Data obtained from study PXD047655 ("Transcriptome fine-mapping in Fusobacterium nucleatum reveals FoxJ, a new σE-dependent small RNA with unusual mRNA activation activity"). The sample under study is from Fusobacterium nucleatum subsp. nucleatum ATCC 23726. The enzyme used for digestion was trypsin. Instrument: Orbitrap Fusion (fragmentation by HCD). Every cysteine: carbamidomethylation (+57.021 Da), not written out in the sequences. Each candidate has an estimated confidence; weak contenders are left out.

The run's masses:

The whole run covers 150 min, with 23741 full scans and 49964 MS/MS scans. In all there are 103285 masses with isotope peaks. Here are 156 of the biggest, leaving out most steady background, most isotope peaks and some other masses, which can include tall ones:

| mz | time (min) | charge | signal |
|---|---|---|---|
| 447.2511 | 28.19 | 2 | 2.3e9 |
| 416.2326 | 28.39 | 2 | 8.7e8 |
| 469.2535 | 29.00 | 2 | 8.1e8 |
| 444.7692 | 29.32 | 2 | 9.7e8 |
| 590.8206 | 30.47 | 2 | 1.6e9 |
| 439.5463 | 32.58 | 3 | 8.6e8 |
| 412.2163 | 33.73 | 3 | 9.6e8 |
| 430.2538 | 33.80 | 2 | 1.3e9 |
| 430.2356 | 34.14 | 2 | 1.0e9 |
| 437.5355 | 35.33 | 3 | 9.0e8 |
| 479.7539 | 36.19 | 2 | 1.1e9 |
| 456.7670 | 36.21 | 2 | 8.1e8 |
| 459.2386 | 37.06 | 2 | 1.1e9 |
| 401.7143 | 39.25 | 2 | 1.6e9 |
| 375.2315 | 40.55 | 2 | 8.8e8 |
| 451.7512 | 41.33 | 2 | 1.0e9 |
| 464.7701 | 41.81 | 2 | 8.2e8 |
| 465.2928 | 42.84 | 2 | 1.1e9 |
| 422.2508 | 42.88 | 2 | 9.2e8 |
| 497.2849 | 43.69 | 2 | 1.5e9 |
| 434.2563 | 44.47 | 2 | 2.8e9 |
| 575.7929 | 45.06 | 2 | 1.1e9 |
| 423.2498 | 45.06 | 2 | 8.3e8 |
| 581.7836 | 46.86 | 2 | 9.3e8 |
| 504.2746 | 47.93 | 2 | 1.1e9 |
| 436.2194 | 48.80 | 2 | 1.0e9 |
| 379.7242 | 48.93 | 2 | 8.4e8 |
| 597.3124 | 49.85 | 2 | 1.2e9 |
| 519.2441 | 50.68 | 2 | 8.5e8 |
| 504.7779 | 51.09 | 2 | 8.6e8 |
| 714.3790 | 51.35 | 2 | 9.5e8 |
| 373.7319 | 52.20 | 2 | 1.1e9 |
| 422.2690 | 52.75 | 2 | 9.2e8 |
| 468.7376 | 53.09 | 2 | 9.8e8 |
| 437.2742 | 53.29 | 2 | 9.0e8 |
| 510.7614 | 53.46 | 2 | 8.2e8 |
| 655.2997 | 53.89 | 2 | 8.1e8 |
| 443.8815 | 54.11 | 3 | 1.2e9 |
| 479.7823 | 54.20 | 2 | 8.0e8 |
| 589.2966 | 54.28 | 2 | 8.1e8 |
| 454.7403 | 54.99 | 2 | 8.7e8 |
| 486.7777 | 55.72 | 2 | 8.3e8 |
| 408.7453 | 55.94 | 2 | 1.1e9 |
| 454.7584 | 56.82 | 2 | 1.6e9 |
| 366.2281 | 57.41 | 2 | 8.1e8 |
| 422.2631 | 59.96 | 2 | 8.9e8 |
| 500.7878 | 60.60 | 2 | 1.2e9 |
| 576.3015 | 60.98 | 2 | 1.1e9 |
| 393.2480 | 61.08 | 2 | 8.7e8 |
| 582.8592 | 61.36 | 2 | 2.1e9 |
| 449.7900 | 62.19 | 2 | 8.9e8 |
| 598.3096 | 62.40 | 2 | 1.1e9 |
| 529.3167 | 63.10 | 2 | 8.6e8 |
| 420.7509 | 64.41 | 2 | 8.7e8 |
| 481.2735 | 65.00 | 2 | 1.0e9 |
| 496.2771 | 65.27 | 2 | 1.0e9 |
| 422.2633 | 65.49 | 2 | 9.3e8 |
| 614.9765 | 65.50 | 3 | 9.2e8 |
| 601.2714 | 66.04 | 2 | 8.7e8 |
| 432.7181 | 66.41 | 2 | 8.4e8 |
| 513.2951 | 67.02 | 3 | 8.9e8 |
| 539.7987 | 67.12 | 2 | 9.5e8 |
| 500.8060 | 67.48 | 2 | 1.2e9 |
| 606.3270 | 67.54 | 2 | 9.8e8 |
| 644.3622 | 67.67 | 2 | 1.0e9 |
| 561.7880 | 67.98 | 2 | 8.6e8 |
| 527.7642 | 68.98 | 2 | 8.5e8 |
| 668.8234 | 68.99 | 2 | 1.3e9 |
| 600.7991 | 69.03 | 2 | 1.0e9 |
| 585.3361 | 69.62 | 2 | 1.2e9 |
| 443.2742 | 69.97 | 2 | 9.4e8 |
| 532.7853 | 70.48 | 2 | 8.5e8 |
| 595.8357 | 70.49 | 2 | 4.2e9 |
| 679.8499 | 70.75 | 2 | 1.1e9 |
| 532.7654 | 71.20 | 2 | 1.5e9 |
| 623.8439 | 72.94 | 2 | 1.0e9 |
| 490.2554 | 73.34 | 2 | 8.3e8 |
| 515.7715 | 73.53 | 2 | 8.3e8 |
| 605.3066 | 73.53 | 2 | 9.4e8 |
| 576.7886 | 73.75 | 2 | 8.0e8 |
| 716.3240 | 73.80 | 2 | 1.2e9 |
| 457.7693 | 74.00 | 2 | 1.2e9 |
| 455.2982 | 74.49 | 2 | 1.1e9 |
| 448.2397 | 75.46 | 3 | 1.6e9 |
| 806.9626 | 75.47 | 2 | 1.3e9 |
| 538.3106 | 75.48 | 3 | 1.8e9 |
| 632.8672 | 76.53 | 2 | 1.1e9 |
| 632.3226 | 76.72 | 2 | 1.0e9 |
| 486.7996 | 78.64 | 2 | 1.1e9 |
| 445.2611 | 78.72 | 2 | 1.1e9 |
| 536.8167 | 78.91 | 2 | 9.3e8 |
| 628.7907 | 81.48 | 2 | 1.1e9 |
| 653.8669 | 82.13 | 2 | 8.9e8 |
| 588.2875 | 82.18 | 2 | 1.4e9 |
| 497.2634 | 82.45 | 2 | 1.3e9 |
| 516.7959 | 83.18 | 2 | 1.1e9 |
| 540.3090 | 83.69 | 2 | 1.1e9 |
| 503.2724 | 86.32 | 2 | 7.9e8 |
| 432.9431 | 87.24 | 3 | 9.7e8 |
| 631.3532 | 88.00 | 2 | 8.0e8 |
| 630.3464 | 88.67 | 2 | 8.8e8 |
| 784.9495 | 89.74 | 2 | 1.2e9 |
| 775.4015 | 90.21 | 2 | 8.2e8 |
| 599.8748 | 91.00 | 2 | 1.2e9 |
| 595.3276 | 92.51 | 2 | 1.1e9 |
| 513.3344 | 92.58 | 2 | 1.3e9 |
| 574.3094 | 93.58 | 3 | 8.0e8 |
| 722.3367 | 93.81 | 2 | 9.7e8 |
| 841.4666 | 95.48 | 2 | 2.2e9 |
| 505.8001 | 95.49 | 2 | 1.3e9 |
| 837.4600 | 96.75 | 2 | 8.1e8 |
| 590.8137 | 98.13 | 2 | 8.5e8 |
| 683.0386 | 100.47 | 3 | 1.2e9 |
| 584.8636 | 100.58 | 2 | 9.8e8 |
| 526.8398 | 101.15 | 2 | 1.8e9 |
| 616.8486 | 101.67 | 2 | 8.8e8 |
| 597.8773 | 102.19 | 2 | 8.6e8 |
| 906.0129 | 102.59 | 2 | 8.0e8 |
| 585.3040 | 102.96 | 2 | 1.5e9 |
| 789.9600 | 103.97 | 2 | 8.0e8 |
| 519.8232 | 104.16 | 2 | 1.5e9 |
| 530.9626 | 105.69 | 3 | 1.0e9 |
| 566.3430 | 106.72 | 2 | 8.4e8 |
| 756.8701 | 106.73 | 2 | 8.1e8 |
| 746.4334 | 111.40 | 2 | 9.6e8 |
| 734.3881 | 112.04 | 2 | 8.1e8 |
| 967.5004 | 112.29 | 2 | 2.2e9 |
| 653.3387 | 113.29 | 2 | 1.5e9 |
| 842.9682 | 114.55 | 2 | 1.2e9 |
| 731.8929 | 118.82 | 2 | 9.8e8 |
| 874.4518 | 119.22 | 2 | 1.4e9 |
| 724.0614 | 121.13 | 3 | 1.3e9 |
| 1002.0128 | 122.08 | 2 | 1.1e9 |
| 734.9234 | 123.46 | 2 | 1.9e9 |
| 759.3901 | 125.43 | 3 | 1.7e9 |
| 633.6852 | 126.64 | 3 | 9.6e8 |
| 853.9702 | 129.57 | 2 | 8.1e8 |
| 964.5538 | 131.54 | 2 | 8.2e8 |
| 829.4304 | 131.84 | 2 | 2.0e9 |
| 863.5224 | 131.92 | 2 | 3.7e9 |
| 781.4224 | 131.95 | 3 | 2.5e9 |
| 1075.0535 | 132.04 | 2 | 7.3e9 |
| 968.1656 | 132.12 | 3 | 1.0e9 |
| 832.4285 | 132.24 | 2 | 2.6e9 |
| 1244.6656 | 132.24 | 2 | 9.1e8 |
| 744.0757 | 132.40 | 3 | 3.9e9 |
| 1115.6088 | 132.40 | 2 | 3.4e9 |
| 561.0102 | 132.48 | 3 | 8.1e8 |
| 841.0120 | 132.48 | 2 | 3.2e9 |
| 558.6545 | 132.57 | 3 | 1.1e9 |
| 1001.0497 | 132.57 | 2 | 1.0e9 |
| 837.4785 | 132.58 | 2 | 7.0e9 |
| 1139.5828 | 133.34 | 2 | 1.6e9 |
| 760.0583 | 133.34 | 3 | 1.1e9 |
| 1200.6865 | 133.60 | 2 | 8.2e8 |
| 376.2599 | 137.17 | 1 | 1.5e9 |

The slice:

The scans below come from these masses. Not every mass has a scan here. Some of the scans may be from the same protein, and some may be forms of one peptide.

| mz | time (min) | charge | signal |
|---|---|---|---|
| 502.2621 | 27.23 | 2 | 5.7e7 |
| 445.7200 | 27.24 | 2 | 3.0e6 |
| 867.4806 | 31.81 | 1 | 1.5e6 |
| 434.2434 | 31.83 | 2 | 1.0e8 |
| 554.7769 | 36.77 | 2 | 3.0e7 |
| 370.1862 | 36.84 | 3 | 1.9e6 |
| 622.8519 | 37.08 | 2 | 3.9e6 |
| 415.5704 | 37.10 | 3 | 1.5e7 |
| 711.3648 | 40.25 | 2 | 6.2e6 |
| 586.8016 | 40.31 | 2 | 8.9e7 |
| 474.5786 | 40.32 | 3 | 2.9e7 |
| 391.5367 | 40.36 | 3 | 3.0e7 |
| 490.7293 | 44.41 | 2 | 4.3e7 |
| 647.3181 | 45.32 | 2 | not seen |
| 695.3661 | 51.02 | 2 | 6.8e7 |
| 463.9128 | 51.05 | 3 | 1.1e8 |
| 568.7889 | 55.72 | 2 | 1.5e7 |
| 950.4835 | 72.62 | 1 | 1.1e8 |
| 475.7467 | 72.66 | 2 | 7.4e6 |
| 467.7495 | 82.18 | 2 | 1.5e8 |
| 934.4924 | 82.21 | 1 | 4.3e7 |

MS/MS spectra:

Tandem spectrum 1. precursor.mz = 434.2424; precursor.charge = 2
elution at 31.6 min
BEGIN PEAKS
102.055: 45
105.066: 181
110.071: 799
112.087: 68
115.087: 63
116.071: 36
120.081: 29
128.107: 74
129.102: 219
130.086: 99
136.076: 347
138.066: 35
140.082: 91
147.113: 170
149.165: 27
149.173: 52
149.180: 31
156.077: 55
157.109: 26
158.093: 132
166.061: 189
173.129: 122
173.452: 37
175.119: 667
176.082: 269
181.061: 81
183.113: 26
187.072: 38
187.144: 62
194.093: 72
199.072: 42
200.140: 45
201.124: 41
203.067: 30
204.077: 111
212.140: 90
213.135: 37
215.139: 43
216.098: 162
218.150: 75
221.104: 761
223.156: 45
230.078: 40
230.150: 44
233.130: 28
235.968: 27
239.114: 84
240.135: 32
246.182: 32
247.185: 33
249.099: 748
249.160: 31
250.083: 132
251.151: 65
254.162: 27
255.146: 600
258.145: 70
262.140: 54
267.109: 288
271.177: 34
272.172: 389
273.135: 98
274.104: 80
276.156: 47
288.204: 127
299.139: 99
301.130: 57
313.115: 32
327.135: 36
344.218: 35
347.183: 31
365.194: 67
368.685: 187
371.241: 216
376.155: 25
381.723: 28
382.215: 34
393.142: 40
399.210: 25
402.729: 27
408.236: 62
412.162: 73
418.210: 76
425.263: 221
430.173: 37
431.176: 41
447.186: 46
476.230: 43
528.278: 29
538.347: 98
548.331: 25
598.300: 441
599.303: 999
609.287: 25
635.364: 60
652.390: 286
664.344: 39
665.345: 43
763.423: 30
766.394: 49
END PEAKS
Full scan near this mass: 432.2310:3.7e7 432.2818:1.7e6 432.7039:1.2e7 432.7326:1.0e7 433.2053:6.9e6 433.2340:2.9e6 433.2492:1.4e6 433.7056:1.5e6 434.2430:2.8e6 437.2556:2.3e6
Potential peptides:
  SQNIHIR | 99%
Source protein: Adenylosuccinate synthetase (purA, P58793)
Fragment annotation:
175.119,y(1)
288.204,y(2)
425.263,y(3)
538.347,y(4)
652.390,y(5)
216.098,b(2)
157.109,y(1)-H2O
158.093,y(1)-NH3
271.177,y(2)-NH3
408.236,y(3)-NH3
635.364,y(5)-NH3
763.423,y(6)-NH3
382.215,y(6)-NH3^2
199.072,b(2)-NH3
313.115,b(3)-NH3
365.194,internal NIH
110.071,immonium H
112.087,immonium R-NH3

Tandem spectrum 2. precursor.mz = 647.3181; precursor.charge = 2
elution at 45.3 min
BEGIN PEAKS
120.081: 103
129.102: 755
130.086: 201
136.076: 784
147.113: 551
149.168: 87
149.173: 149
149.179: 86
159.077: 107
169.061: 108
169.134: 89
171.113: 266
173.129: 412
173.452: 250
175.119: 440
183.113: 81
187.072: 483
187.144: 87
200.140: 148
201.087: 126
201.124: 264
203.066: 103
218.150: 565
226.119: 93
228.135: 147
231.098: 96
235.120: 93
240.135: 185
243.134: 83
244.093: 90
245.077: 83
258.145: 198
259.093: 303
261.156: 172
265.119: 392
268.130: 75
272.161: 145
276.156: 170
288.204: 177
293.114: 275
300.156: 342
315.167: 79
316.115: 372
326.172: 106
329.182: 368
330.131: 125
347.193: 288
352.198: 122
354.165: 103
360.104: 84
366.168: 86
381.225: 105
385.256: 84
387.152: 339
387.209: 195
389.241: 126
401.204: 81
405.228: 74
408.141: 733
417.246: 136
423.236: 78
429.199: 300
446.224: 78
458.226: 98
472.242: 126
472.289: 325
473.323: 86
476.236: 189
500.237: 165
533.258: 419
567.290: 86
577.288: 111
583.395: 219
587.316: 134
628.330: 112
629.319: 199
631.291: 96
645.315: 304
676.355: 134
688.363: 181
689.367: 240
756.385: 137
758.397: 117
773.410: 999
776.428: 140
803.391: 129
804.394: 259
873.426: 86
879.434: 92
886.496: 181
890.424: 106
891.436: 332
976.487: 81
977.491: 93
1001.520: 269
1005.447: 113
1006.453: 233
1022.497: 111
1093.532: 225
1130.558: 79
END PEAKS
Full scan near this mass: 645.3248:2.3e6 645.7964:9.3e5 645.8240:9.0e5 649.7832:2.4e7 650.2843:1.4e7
Potential peptides:
  YEDLPVNCRK | 99%
Source protein: Adenylosuccinate synthetase (purA, P58793)
Fragment annotation:
147.113,y(1)
577.288,y(4)
676.355,y(5)
773.410,y(6)
387.209,y(6)^2
886.496,y(7)
1001.520,y(8)
1130.558,y(9)
293.114,b(2)
408.141,b(3)
129.102,y(1)-H2O
130.086,y(1)-NH3
446.224,y(3)-NH3
756.385,y(6)-NH3
265.119,a(2)
326.172,internal DLP
136.076,immonium Y

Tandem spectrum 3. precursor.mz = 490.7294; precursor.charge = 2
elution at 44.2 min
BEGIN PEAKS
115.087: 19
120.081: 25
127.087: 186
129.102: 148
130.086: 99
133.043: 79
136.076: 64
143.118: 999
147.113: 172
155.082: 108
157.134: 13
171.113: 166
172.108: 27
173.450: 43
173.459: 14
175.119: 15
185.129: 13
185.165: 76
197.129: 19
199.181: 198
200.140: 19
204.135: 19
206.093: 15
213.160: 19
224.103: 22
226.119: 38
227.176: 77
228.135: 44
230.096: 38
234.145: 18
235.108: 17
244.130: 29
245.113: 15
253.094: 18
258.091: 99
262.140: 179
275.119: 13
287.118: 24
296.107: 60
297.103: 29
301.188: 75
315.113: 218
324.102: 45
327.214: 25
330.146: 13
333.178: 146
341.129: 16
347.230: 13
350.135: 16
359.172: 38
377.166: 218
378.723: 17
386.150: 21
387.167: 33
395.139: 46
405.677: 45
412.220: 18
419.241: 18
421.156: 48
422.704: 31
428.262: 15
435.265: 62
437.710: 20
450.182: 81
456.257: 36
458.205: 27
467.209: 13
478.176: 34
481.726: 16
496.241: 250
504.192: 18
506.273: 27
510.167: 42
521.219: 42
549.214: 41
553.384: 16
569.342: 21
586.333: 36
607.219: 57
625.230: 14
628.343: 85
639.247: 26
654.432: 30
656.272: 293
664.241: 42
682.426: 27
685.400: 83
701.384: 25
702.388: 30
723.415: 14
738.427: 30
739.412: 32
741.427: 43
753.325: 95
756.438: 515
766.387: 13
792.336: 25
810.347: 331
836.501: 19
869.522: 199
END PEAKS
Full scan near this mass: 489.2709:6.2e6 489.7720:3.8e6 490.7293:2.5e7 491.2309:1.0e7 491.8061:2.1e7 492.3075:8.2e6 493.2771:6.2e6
Potential peptides:
  GIGPCYADK | 99%
Source protein: Adenylosuccinate synthetase (purA, P58793)
Fragment annotation:
147.113,y(1)
262.140,y(2)
333.178,y(3)
496.241,y(4)
656.272,y(5)
753.325,y(6)
377.166,y(6)^2
810.347,y(7)
405.677,y(7)^2
171.113,b(2)
228.135,b(3)
129.102,y(1)-H2O
130.086,y(1)-NH3
244.130,y(2)-H2O
245.113,y(2)-NH3
639.247,y(5)-NH3
792.336,y(7)-H2O
467.209,b(5)-H2O
143.118,a(2)
200.140,a(3)
481.726,prec-H2O^2
127.087,internal GP-CO
155.082,internal GP
230.096,internal PC-CO
235.108,internal YA
258.091,internal PC
296.107,internal CY-CO
315.113,internal GPC
324.102,internal CY
350.135,internal YAD
395.139,internal CYA
421.156,internal PCY
478.176,internal GPCY
510.167,internal CYAD
607.219,internal PCYAD
133.043,immonium C(cam)
136.076,immonium Y

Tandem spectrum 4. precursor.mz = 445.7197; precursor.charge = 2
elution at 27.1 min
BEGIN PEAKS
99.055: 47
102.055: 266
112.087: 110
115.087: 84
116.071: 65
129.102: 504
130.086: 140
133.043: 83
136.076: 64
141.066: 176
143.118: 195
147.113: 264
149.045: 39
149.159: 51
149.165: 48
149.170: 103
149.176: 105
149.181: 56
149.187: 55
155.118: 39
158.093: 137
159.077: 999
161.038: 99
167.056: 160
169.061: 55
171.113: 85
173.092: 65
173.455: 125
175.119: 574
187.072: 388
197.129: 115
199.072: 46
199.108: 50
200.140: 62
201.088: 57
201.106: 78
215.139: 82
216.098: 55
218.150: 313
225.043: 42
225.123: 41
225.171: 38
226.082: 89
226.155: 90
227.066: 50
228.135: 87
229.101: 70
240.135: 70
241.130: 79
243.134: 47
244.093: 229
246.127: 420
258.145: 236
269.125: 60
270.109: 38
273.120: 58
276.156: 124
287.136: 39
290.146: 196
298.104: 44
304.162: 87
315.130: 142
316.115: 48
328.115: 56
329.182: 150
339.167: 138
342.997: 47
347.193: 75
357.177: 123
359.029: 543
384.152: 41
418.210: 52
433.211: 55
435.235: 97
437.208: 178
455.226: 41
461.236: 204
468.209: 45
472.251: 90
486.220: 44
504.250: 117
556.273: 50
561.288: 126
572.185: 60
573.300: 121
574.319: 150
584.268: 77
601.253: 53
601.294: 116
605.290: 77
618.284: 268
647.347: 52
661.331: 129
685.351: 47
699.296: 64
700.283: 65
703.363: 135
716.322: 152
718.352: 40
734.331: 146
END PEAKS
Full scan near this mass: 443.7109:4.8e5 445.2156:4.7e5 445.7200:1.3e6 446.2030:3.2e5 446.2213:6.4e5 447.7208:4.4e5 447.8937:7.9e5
Potential peptides:
  DAEINEAK picked at isotope +1 | 90%
Source protein: Tyrosine--tRNA ligase (tyrS, Q8RH57)
Fragment annotation:
147.113,y(1)
218.150,y(2)
347.193,y(3)
461.236,y(4)
574.319,y(5)
703.363,y(6)
187.072,b(2)
316.115,b(3)
129.102,y(1)-H2O
130.086,y(1)-NH3
200.140,y(2)-H2O
329.182,y(3)-H2O
685.351,y(6)-H2O
169.061,b(2)-H2O
298.104,b(3)-H2O
159.077,a(2)
315.130,internal NEA
339.167,internal EIN-H2O
357.177,internal EIN
486.220,internal EINE
102.055,immonium E

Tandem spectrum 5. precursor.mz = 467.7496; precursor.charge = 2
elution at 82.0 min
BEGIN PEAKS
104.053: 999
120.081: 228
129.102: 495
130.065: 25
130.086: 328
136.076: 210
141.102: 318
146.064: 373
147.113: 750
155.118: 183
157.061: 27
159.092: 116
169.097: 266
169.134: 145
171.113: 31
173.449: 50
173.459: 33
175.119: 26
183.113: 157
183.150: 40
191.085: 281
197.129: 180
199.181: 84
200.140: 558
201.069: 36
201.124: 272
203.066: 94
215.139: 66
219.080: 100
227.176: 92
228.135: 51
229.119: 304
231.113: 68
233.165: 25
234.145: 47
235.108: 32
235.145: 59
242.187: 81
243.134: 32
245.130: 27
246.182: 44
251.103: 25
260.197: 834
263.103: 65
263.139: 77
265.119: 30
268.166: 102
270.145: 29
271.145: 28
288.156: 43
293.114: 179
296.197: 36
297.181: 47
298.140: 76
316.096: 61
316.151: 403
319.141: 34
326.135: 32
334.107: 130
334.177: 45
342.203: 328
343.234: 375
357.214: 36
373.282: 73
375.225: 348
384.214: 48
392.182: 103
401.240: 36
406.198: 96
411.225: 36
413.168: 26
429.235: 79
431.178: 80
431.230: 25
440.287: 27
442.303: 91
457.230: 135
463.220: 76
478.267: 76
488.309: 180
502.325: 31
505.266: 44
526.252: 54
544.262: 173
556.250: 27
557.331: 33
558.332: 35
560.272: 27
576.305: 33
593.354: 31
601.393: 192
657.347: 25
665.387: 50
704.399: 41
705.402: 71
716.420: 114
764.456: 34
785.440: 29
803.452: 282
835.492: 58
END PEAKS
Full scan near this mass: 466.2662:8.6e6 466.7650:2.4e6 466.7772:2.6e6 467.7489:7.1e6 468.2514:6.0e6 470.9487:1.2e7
Potential peptides:
  MSDLLDLK | 99%
Source protein: Adenylosuccinate synthetase (purA, P58793)
Fragment annotation:
147.113,y(1)
260.197,y(2)
375.225,y(3)
488.309,y(4)
601.393,y(5)
716.420,y(6)
803.452,y(7)
219.080,b(2)
334.107,b(3)
560.272,b(5)
129.102,y(1)-H2O
130.086,y(1)-NH3
242.187,y(2)-H2O
357.214,y(3)-H2O
785.440,y(7)-H2O
201.069,b(2)-H2O
316.096,b(3)-H2O
191.085,a(2)
298.140,internal SDL-H2O
316.151,internal SDL
342.203,internal DLL
429.235,internal SDLL
457.230,internal DLLD
104.053,immonium M

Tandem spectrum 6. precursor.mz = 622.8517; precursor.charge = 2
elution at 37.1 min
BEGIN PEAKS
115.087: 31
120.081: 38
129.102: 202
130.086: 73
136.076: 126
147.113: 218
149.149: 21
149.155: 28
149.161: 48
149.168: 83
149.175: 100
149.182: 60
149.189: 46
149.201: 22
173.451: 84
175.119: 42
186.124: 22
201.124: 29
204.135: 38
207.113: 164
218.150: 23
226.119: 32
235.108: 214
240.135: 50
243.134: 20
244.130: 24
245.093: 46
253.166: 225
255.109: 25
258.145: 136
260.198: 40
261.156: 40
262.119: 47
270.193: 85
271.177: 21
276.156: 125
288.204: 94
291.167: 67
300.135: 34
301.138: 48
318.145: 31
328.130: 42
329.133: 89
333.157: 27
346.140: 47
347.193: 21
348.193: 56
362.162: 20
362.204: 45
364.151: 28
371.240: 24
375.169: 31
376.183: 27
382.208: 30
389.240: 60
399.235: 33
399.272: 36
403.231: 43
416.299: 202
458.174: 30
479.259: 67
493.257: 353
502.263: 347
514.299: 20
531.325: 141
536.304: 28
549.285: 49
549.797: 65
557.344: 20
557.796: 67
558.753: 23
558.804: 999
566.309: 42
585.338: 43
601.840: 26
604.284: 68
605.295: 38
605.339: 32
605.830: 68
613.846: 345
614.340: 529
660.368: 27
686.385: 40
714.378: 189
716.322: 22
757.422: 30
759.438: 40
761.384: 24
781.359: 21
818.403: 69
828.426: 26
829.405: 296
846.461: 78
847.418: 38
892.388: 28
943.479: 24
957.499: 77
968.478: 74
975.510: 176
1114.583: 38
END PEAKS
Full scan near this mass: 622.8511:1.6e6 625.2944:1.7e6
Potential peptides:
  IRESVEDRIK | 99%
Source protein: Adenylosuccinate synthetase (purA, P58793)
Fragment annotation:
147.113,y(1)
260.198,y(2)
416.299,y(3)
531.325,y(4)
660.368,y(5)
759.438,y(6)
846.461,y(7)
975.510,y(8)
566.309,y(9)^2
270.193,b(2)
399.235,b(3)
585.338,b(5)
714.378,b(6)
829.405,b(7)
493.257,b(8)^2
549.797,b(9)^2
129.102,y(1)-H2O
130.086,y(1)-NH3
399.272,y(3)-NH3
514.299,y(4)-NH3
957.499,y(8)-H2O
479.259,y(8)-H2O^2
1114.583,y(9)-NH3
557.796,y(9)-NH3^2
253.166,b(2)-NH3
382.208,b(3)-NH3
968.478,b(8)-NH3
371.240,a(3)
557.344,a(5)
686.385,a(6)
613.846,prec-H2O^2
614.340,prec-NH3^2

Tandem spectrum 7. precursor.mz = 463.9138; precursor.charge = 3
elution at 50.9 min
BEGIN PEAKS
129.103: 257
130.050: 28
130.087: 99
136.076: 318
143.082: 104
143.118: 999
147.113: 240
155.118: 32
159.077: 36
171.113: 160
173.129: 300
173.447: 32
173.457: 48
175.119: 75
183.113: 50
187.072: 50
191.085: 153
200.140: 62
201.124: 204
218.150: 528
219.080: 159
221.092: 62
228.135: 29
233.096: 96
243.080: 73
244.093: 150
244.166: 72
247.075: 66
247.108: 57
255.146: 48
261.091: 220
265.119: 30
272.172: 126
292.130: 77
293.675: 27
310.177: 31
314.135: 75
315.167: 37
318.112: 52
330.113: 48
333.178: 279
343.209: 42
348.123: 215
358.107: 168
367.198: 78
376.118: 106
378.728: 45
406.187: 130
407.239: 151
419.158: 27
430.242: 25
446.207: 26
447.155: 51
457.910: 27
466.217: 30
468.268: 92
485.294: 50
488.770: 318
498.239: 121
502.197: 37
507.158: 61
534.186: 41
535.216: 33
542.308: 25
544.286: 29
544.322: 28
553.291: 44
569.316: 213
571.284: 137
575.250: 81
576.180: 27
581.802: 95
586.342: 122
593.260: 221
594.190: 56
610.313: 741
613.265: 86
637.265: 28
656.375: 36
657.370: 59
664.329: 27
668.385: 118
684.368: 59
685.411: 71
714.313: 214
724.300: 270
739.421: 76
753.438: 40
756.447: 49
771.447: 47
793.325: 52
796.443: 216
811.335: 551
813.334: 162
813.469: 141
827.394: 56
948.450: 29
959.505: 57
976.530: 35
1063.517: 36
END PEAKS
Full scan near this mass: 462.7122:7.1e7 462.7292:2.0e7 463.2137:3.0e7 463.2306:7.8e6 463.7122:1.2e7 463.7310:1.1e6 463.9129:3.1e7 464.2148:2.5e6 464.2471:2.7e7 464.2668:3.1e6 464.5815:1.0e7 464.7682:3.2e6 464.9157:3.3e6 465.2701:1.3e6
Potential peptides:
  GIGGEYGAVTGRPR | 99%
Source protein: Adenylosuccinate synthetase (purA, P58793)
Fragment annotation:
175.119,y(1)
272.172,y(2)
485.294,y(4)
586.342,y(5)
293.675,y(5)^2
685.411,y(6)
343.209,y(6)^2
756.447,y(7)
378.728,y(7)^2
813.469,y(8)
407.239,y(8)^2
976.530,y(9)
488.770,y(9)^2
553.291,y(10)^2
581.802,y(11)^2
610.313,y(12)^2
171.113,b(2)
228.135,b(3)
255.146,y(2)-NH3
468.268,y(4)-NH3
569.316,y(5)-NH3
668.385,y(6)-NH3
739.421,y(7)-NH3
796.443,y(8)-NH3
959.505,y(9)-NH3
544.286,y(10)-H2O^2
143.118,a(2)
200.140,a(3)
457.910,prec-H2O^3
244.093,internal GGE
292.130,internal YGA
136.076,immonium Y
Probably mixed in: ISMEMDAK, charge 2, m/z 462.71; its peaks: y(1) 147.113, b(2) 201.124, y(2) 218.150, y(3) 333.178, y(5) 593.260, y(6) 724.300, y(7) 811.335

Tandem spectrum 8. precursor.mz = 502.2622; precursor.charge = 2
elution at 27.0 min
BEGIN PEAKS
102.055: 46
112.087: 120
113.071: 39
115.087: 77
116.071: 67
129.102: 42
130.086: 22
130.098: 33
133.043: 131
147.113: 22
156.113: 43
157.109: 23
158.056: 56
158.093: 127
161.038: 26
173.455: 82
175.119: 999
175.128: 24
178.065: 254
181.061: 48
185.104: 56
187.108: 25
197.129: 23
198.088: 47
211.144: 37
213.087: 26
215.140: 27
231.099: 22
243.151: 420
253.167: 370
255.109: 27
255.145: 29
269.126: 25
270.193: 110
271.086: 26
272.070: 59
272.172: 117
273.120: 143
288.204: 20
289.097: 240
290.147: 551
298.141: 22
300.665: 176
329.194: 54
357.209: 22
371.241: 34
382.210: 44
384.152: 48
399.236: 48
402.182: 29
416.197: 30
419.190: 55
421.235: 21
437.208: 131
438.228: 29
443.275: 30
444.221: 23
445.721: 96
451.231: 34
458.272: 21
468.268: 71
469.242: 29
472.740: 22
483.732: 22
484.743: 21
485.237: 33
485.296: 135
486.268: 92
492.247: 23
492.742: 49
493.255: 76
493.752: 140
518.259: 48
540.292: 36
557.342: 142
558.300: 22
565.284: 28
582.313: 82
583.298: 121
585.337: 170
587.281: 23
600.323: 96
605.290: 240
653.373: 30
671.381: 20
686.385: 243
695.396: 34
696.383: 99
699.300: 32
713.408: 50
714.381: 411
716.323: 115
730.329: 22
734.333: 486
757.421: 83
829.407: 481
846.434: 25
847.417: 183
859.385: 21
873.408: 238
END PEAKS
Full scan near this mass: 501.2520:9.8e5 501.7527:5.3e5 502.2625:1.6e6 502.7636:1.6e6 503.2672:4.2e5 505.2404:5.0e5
Against scan 6, this peptide measures about 241.18 Da lighter. Recurring here: that scan's b(2), b(3), b(5), b(6) and b(7). Moved by the same mass: that scan's y(3) to 175.119 (y(1) here), y(4) to 290.147 (y(2) here), y(5) to 419.190 (y(3) here), y(6) to 518.259 (y(4) here), y(7) to 605.290 (y(5) here).
Potential peptides:
  IRESVEDR | 99%
Source protein: Adenylosuccinate synthetase (purA, P58793)
Fragment annotation:
175.119,y(1)
290.147,y(2)
419.190,y(3)
518.259,y(4)
605.290,y(5)
734.333,y(6)
445.721,y(7)^2
270.193,b(2)
399.236,b(3)
486.268,b(4)
585.337,b(5)
714.381,b(6)
829.407,b(7)
157.109,y(1)-H2O
158.093,y(1)-NH3
273.120,y(2)-NH3
587.281,y(5)-H2O
716.323,y(6)-H2O
873.408,y(7)-NH3
437.208,y(7)-NH3^2
253.167,b(2)-NH3
382.210,b(3)-NH3
469.242,b(4)-NH3
371.241,a(3)
458.272,a(4)
557.342,a(5)
686.385,a(6)
493.255,prec-H2O^2
493.752,prec-NH3^2
187.108,internal SV
102.055,immonium E
112.087,immonium R-NH3
Probably mixed in: CQLDGRPR, charge 2, m/z 501.25; its peaks: y(2) 272.172, b(2) 289.097, b(3) 402.182, y(4) 485.296, y(5) 600.323, y(6) 713.408, b(6) 730.329

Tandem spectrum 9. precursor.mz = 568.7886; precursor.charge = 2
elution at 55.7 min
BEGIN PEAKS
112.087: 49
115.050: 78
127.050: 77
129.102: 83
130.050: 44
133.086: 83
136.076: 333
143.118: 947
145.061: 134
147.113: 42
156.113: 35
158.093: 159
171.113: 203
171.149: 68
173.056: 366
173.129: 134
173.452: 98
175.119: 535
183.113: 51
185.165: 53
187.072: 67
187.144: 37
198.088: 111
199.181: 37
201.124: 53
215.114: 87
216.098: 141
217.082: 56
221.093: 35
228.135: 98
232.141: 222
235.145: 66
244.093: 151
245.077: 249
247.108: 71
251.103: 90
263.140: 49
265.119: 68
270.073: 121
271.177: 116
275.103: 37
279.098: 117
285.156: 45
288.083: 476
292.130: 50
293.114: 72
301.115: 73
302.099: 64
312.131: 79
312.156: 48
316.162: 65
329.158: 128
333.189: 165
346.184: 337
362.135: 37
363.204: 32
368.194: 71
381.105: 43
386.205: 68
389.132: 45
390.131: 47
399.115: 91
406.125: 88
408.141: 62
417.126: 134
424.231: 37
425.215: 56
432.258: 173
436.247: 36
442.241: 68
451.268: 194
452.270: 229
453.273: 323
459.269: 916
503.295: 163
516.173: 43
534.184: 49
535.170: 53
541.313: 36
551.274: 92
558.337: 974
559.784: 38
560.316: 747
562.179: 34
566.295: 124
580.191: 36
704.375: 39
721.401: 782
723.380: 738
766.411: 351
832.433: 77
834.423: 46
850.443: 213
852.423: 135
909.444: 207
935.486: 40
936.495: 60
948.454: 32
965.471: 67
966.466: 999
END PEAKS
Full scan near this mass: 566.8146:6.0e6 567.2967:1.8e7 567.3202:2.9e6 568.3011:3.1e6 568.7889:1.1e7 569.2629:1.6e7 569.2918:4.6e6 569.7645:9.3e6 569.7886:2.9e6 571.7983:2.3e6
Against scan 7, this peptide measures about 253.16 Da lighter. Shared peaks include that scan's b(2), b(3) and y(1). Moved by the same mass: that scan's y(4) to 232.141 (y(2) here), y(5) to 333.189 (y(3) here), y(6) to 432.258 (y(4) here), y(7) to 503.295 (y(5) here), y(8) to 560.316 (y(6) here).
Potential peptides:
  GIGGEYGAVTGR | 99%
Source protein: Adenylosuccinate synthetase (purA, P58793)
Fragment annotation:
175.119,y(1)
232.141,y(2)
333.189,y(3)
432.258,y(4)
503.295,y(5)
560.316,y(6)
723.380,y(7)
852.423,y(8)
909.444,y(9)
966.466,y(10)
171.113,b(2)
228.135,b(3)
285.156,b(4)
158.093,y(1)-NH3
215.114,y(2)-NH3
316.162,y(3)-NH3
948.454,y(10)-H2O
143.118,a(2)
559.784,prec-H2O^2
244.093,internal GGE
292.130,internal YGA
112.087,immonium R-NH3
136.076,immonium Y

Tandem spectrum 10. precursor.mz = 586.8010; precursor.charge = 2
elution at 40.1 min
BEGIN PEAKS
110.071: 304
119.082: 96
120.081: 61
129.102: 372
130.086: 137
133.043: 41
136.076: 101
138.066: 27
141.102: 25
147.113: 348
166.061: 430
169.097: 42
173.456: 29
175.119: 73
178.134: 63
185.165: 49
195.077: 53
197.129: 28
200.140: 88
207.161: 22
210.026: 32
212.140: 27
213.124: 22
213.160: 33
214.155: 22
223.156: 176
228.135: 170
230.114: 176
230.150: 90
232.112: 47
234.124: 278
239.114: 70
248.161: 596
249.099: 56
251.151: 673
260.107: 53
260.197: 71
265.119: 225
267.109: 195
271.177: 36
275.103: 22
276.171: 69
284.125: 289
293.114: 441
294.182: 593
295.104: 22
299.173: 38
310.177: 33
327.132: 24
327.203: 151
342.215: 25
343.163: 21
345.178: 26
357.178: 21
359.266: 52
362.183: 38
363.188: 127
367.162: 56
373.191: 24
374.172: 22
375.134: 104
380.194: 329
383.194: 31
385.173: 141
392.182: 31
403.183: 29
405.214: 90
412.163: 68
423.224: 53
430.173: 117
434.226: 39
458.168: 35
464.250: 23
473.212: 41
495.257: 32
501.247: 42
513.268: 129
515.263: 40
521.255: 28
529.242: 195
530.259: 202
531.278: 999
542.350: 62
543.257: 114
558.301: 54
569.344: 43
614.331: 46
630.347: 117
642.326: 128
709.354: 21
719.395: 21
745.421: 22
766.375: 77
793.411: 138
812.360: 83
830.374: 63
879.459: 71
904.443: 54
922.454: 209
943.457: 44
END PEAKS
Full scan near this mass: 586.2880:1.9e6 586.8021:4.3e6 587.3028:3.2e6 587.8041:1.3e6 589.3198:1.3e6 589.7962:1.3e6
Potential peptides:
  IHEYVPADTK | 99%
Source protein: Adenylosuccinate synthetase (purA, P58793)
Fragment annotation:
147.113,y(1)
248.161,y(2)
363.188,y(3)
434.226,y(4)
531.278,y(5)
630.347,y(6)
793.411,y(7)
922.454,y(8)
530.259,y(9)^2
251.151,b(2)
380.194,b(3)
543.257,b(4)
642.326,b(5)
129.102,y(1)-H2O
130.086,y(1)-NH3
230.150,y(2)-H2O
345.178,y(3)-H2O
513.268,y(5)-H2O
904.443,y(8)-H2O
521.255,y(9)-H2O^2
362.183,b(3)-H2O
223.156,a(2)
515.263,a(4)
614.331,a(5)
141.102,internal PA-CO
169.097,internal PA
197.129,internal VP
239.114,internal HE-CO
249.099,internal HE-H2O
265.119,internal EY-CO
267.109,internal HE
275.103,internal EY-H2O
284.125,internal PAD
293.114,internal EY
374.172,internal EYV-H2O
383.194,internal VPAD
385.173,internal PADT
392.182,internal EYV
412.163,internal HEY-H2O
430.173,internal HEY
529.242,internal HEYV
110.071,immonium H
136.076,immonium Y

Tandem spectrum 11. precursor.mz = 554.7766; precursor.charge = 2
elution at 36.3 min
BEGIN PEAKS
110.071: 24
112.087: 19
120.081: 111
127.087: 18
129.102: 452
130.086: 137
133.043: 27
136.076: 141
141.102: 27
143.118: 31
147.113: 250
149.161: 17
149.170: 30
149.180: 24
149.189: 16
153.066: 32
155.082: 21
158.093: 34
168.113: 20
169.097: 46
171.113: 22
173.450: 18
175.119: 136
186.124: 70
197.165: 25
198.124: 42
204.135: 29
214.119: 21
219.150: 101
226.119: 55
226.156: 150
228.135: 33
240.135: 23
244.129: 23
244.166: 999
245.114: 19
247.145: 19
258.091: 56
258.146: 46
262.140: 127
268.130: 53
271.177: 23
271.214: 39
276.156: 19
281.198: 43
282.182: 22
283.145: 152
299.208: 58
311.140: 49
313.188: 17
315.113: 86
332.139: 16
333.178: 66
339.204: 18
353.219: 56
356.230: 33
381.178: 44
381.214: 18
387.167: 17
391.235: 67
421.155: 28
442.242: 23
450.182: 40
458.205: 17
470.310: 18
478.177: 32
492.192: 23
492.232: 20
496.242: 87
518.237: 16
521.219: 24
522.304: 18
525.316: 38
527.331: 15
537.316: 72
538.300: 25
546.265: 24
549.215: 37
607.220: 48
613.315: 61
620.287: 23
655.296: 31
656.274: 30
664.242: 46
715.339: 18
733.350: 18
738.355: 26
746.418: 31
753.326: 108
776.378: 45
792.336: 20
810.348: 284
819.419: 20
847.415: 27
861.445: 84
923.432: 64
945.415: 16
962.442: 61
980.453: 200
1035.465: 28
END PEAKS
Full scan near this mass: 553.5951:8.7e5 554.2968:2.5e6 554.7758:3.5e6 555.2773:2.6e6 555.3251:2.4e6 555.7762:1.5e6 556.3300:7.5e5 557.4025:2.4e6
Against scan 3, this peptide measures about 128.09 Da heavier. The peaks in common include scan 3's y(1), y(2), y(3), y(4), y(5), y(6) and y(7). Shifted by that mass: scan 3's b(2) to 299.208 (b(3) here), b(3) to 356.230 (b(4) here).
Potential peptides:
  KGIGPCYADK | 99%
Source protein: Adenylosuccinate synthetase (purA, P58793)
Fragment annotation:
147.113,y(1)
262.140,y(2)
333.178,y(3)
496.242,y(4)
656.274,y(5)
753.326,y(6)
810.348,y(7)
923.432,y(8)
980.453,y(9)
186.124,b(2)
299.208,b(3)
356.230,b(4)
613.315,b(6)
776.378,b(7)
847.415,b(8)
962.442,b(9)
129.102,y(1)-H2O
130.086,y(1)-NH3
244.129,y(2)-H2O
245.114,y(2)-NH3
792.336,y(7)-H2O
168.113,b(2)-H2O
169.097,b(2)-NH3
281.198,b(3)-H2O
282.182,b(3)-NH3
339.204,b(4)-NH3
945.415,b(9)-NH3
271.214,a(3)
819.419,a(8)
546.265,prec-NH3^2
228.135,internal GIG
315.113,internal GPC
421.155,internal PCY
478.177,internal GPCY
492.192,internal PCYA
607.220,internal PCYAD
133.043,immonium C(cam)
136.076,immonium Y

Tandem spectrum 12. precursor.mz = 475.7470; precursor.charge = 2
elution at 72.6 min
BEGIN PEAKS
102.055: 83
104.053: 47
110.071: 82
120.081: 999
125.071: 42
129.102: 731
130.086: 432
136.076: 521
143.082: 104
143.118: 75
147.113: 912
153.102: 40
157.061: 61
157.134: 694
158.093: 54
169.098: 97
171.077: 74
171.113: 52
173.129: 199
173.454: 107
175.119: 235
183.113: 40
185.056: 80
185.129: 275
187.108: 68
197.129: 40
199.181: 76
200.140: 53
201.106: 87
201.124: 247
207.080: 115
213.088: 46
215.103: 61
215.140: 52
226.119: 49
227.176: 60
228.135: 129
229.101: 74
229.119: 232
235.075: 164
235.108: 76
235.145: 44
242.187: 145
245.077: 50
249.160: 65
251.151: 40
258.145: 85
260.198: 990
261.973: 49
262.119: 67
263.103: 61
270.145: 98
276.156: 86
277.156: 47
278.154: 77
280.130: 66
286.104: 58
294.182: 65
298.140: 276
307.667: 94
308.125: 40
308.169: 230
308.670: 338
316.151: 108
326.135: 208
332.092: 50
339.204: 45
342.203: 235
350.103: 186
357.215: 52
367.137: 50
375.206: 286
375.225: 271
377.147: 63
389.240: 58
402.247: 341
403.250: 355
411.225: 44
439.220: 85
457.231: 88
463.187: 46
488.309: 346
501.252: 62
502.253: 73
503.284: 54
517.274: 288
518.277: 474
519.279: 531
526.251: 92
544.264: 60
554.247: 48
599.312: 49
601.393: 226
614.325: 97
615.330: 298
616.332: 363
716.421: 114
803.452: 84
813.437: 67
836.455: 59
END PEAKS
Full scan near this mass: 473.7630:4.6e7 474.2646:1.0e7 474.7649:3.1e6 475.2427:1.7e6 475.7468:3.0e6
Compared with scan 5, this peptide measures about 15.99 Da heavier. Recurring here: that scan's y(1), y(2), y(3), y(4), y(5), y(6) and y(7). Moved by the same mass: scan 5's b(2) to 235.075, b(3) to 350.103.
Potential peptides:
  M[+15.9949]SDLLDLK | 99%
Source protein: Adenylosuccinate synthetase (purA, P58793)
Fragment annotation:
147.113,y(1)
260.198,y(2)
375.225,y(3)
488.309,y(4)
601.393,y(5)
716.421,y(6)
803.452,y(7)
235.075,b(2)
350.103,b(3)
463.187,b(4)
129.102,y(1)-H2O
130.086,y(1)-NH3
242.187,y(2)-H2O
357.215,y(3)-H2O
171.077,b(2)-CH4SO
286.104,b(3)-CH4SO
332.092,b(3)-H2O
207.080,a(2)
298.140,internal SDL-H2O
316.151,internal SDL
342.203,internal DLL
457.231,internal DLLD
104.053,immonium M

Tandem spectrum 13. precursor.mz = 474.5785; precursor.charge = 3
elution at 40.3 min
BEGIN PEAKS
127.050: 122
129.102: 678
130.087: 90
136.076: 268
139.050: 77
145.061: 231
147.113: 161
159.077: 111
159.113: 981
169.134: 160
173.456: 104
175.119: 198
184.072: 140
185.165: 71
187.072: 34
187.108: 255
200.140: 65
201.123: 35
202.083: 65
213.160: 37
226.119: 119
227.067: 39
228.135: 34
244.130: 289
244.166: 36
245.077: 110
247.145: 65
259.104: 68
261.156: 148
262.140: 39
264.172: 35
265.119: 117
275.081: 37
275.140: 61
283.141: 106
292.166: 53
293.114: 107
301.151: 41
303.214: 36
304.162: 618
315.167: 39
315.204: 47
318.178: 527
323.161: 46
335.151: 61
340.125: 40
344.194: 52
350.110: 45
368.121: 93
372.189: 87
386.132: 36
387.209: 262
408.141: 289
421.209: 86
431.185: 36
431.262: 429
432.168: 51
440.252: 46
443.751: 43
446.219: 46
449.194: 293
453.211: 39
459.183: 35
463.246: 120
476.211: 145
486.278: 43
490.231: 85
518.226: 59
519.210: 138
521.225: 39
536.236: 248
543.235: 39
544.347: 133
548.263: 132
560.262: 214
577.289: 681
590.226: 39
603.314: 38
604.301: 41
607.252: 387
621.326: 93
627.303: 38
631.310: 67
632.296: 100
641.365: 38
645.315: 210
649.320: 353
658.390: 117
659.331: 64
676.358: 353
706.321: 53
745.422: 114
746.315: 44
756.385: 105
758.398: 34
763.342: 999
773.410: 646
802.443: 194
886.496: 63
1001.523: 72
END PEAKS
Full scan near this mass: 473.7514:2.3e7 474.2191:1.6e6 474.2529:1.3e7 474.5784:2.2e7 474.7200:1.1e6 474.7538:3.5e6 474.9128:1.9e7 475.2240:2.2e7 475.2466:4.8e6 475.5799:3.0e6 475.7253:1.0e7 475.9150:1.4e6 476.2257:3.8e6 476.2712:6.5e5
Against scan 2, this peptide measures about 128.09 Da heavier. The peaks in common include scan 2's y(1), y(4), y(5), y(6), y(6)^2, y(7) and y(8). Shifted by that mass: scan 2's b(2) to 421.209 (b(3) here), b(3) to 536.236 (b(4) here).
Potential peptides:
  KYEDLPVNCRK | 99%
Source protein: Adenylosuccinate synthetase (purA, P58793)
Fragment annotation:
147.113,y(1)
303.214,y(2)
463.246,y(3)
577.289,y(4)
676.358,y(5)
773.410,y(6)
387.209,y(6)^2
886.496,y(7)
443.751,y(7)^2
1001.523,y(8)
292.166,b(2)
421.209,b(3)
536.236,b(4)
649.320,b(5)
560.262,b(9)^2
129.102,y(1)-H2O
130.087,y(1)-NH3
446.219,y(3)-NH3
659.331,y(5)-NH3
756.385,y(6)-NH3
275.140,b(2)-NH3
518.226,b(4)-H2O
519.210,b(4)-NH3
631.310,b(5)-H2O
632.296,b(5)-NH3
264.172,a(2)
621.326,a(5)
408.141,internal YED
431.185,internal NCR
521.225,internal YEDL
627.303,internal PVNCR
136.076,immonium Y
Probably mixed in: GSGSNLLGNK, charge 2, m/z 473.75; its peaks: b(2) 145.061, b(3) 202.083, y(2) 261.156, y(3) 318.178, y(4) 431.262, y(5) 544.347, y(6) 658.390, y(7) 745.422, y(8) 802.443

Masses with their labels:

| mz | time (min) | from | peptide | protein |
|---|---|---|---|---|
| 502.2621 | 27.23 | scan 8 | IRESVEDR | purA |
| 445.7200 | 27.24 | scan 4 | DAEINEAK picked at isotope +1 | tyrS |
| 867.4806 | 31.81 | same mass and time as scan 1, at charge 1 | SQNIHIR | purA |
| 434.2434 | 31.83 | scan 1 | SQNIHIR | purA |
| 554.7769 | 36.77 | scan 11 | KGIGPCYADK | purA |
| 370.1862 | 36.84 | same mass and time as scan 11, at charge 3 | KGIGPCYADK | purA |
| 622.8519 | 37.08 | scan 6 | IRESVEDRIK | purA |
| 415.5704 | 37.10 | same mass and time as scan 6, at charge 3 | IRESVEDRIK | purA |
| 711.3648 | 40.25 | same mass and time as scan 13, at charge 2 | KYEDLPVNCRK | purA |
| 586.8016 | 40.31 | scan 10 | IHEYVPADTK | purA |
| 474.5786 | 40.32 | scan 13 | KYEDLPVNCRK | purA |
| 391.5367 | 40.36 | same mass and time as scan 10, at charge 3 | IHEYVPADTK | purA |
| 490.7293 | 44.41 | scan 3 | GIGPCYADK | purA |
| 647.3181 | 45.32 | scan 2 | YEDLPVNCRK | purA |
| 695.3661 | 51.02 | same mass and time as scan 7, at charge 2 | GIGGEYGAVTGRPR | purA |
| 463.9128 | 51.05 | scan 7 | GIGGEYGAVTGRPR | purA |
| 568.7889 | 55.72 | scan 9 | GIGGEYGAVTGR | purA |
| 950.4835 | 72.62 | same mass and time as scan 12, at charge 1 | M[+15.9949]SDLLDLK | purA |
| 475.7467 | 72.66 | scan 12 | M[+15.9949]SDLLDLK | purA |
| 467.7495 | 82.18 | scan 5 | MSDLLDLK | purA |
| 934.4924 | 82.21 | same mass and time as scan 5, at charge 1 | MSDLLDLK | purA |

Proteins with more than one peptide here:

- Scans 1, 2, 3, 5, 6, 7, 8, 9, 10, 11, 12 and 13: 11 peptides of Adenylosuccinate synthetase (purA, P58793). These scans cover residues 114-123, 129-138, 146-153, 290-303, 351-360, 384-394 and 417-423 of its 425 residues.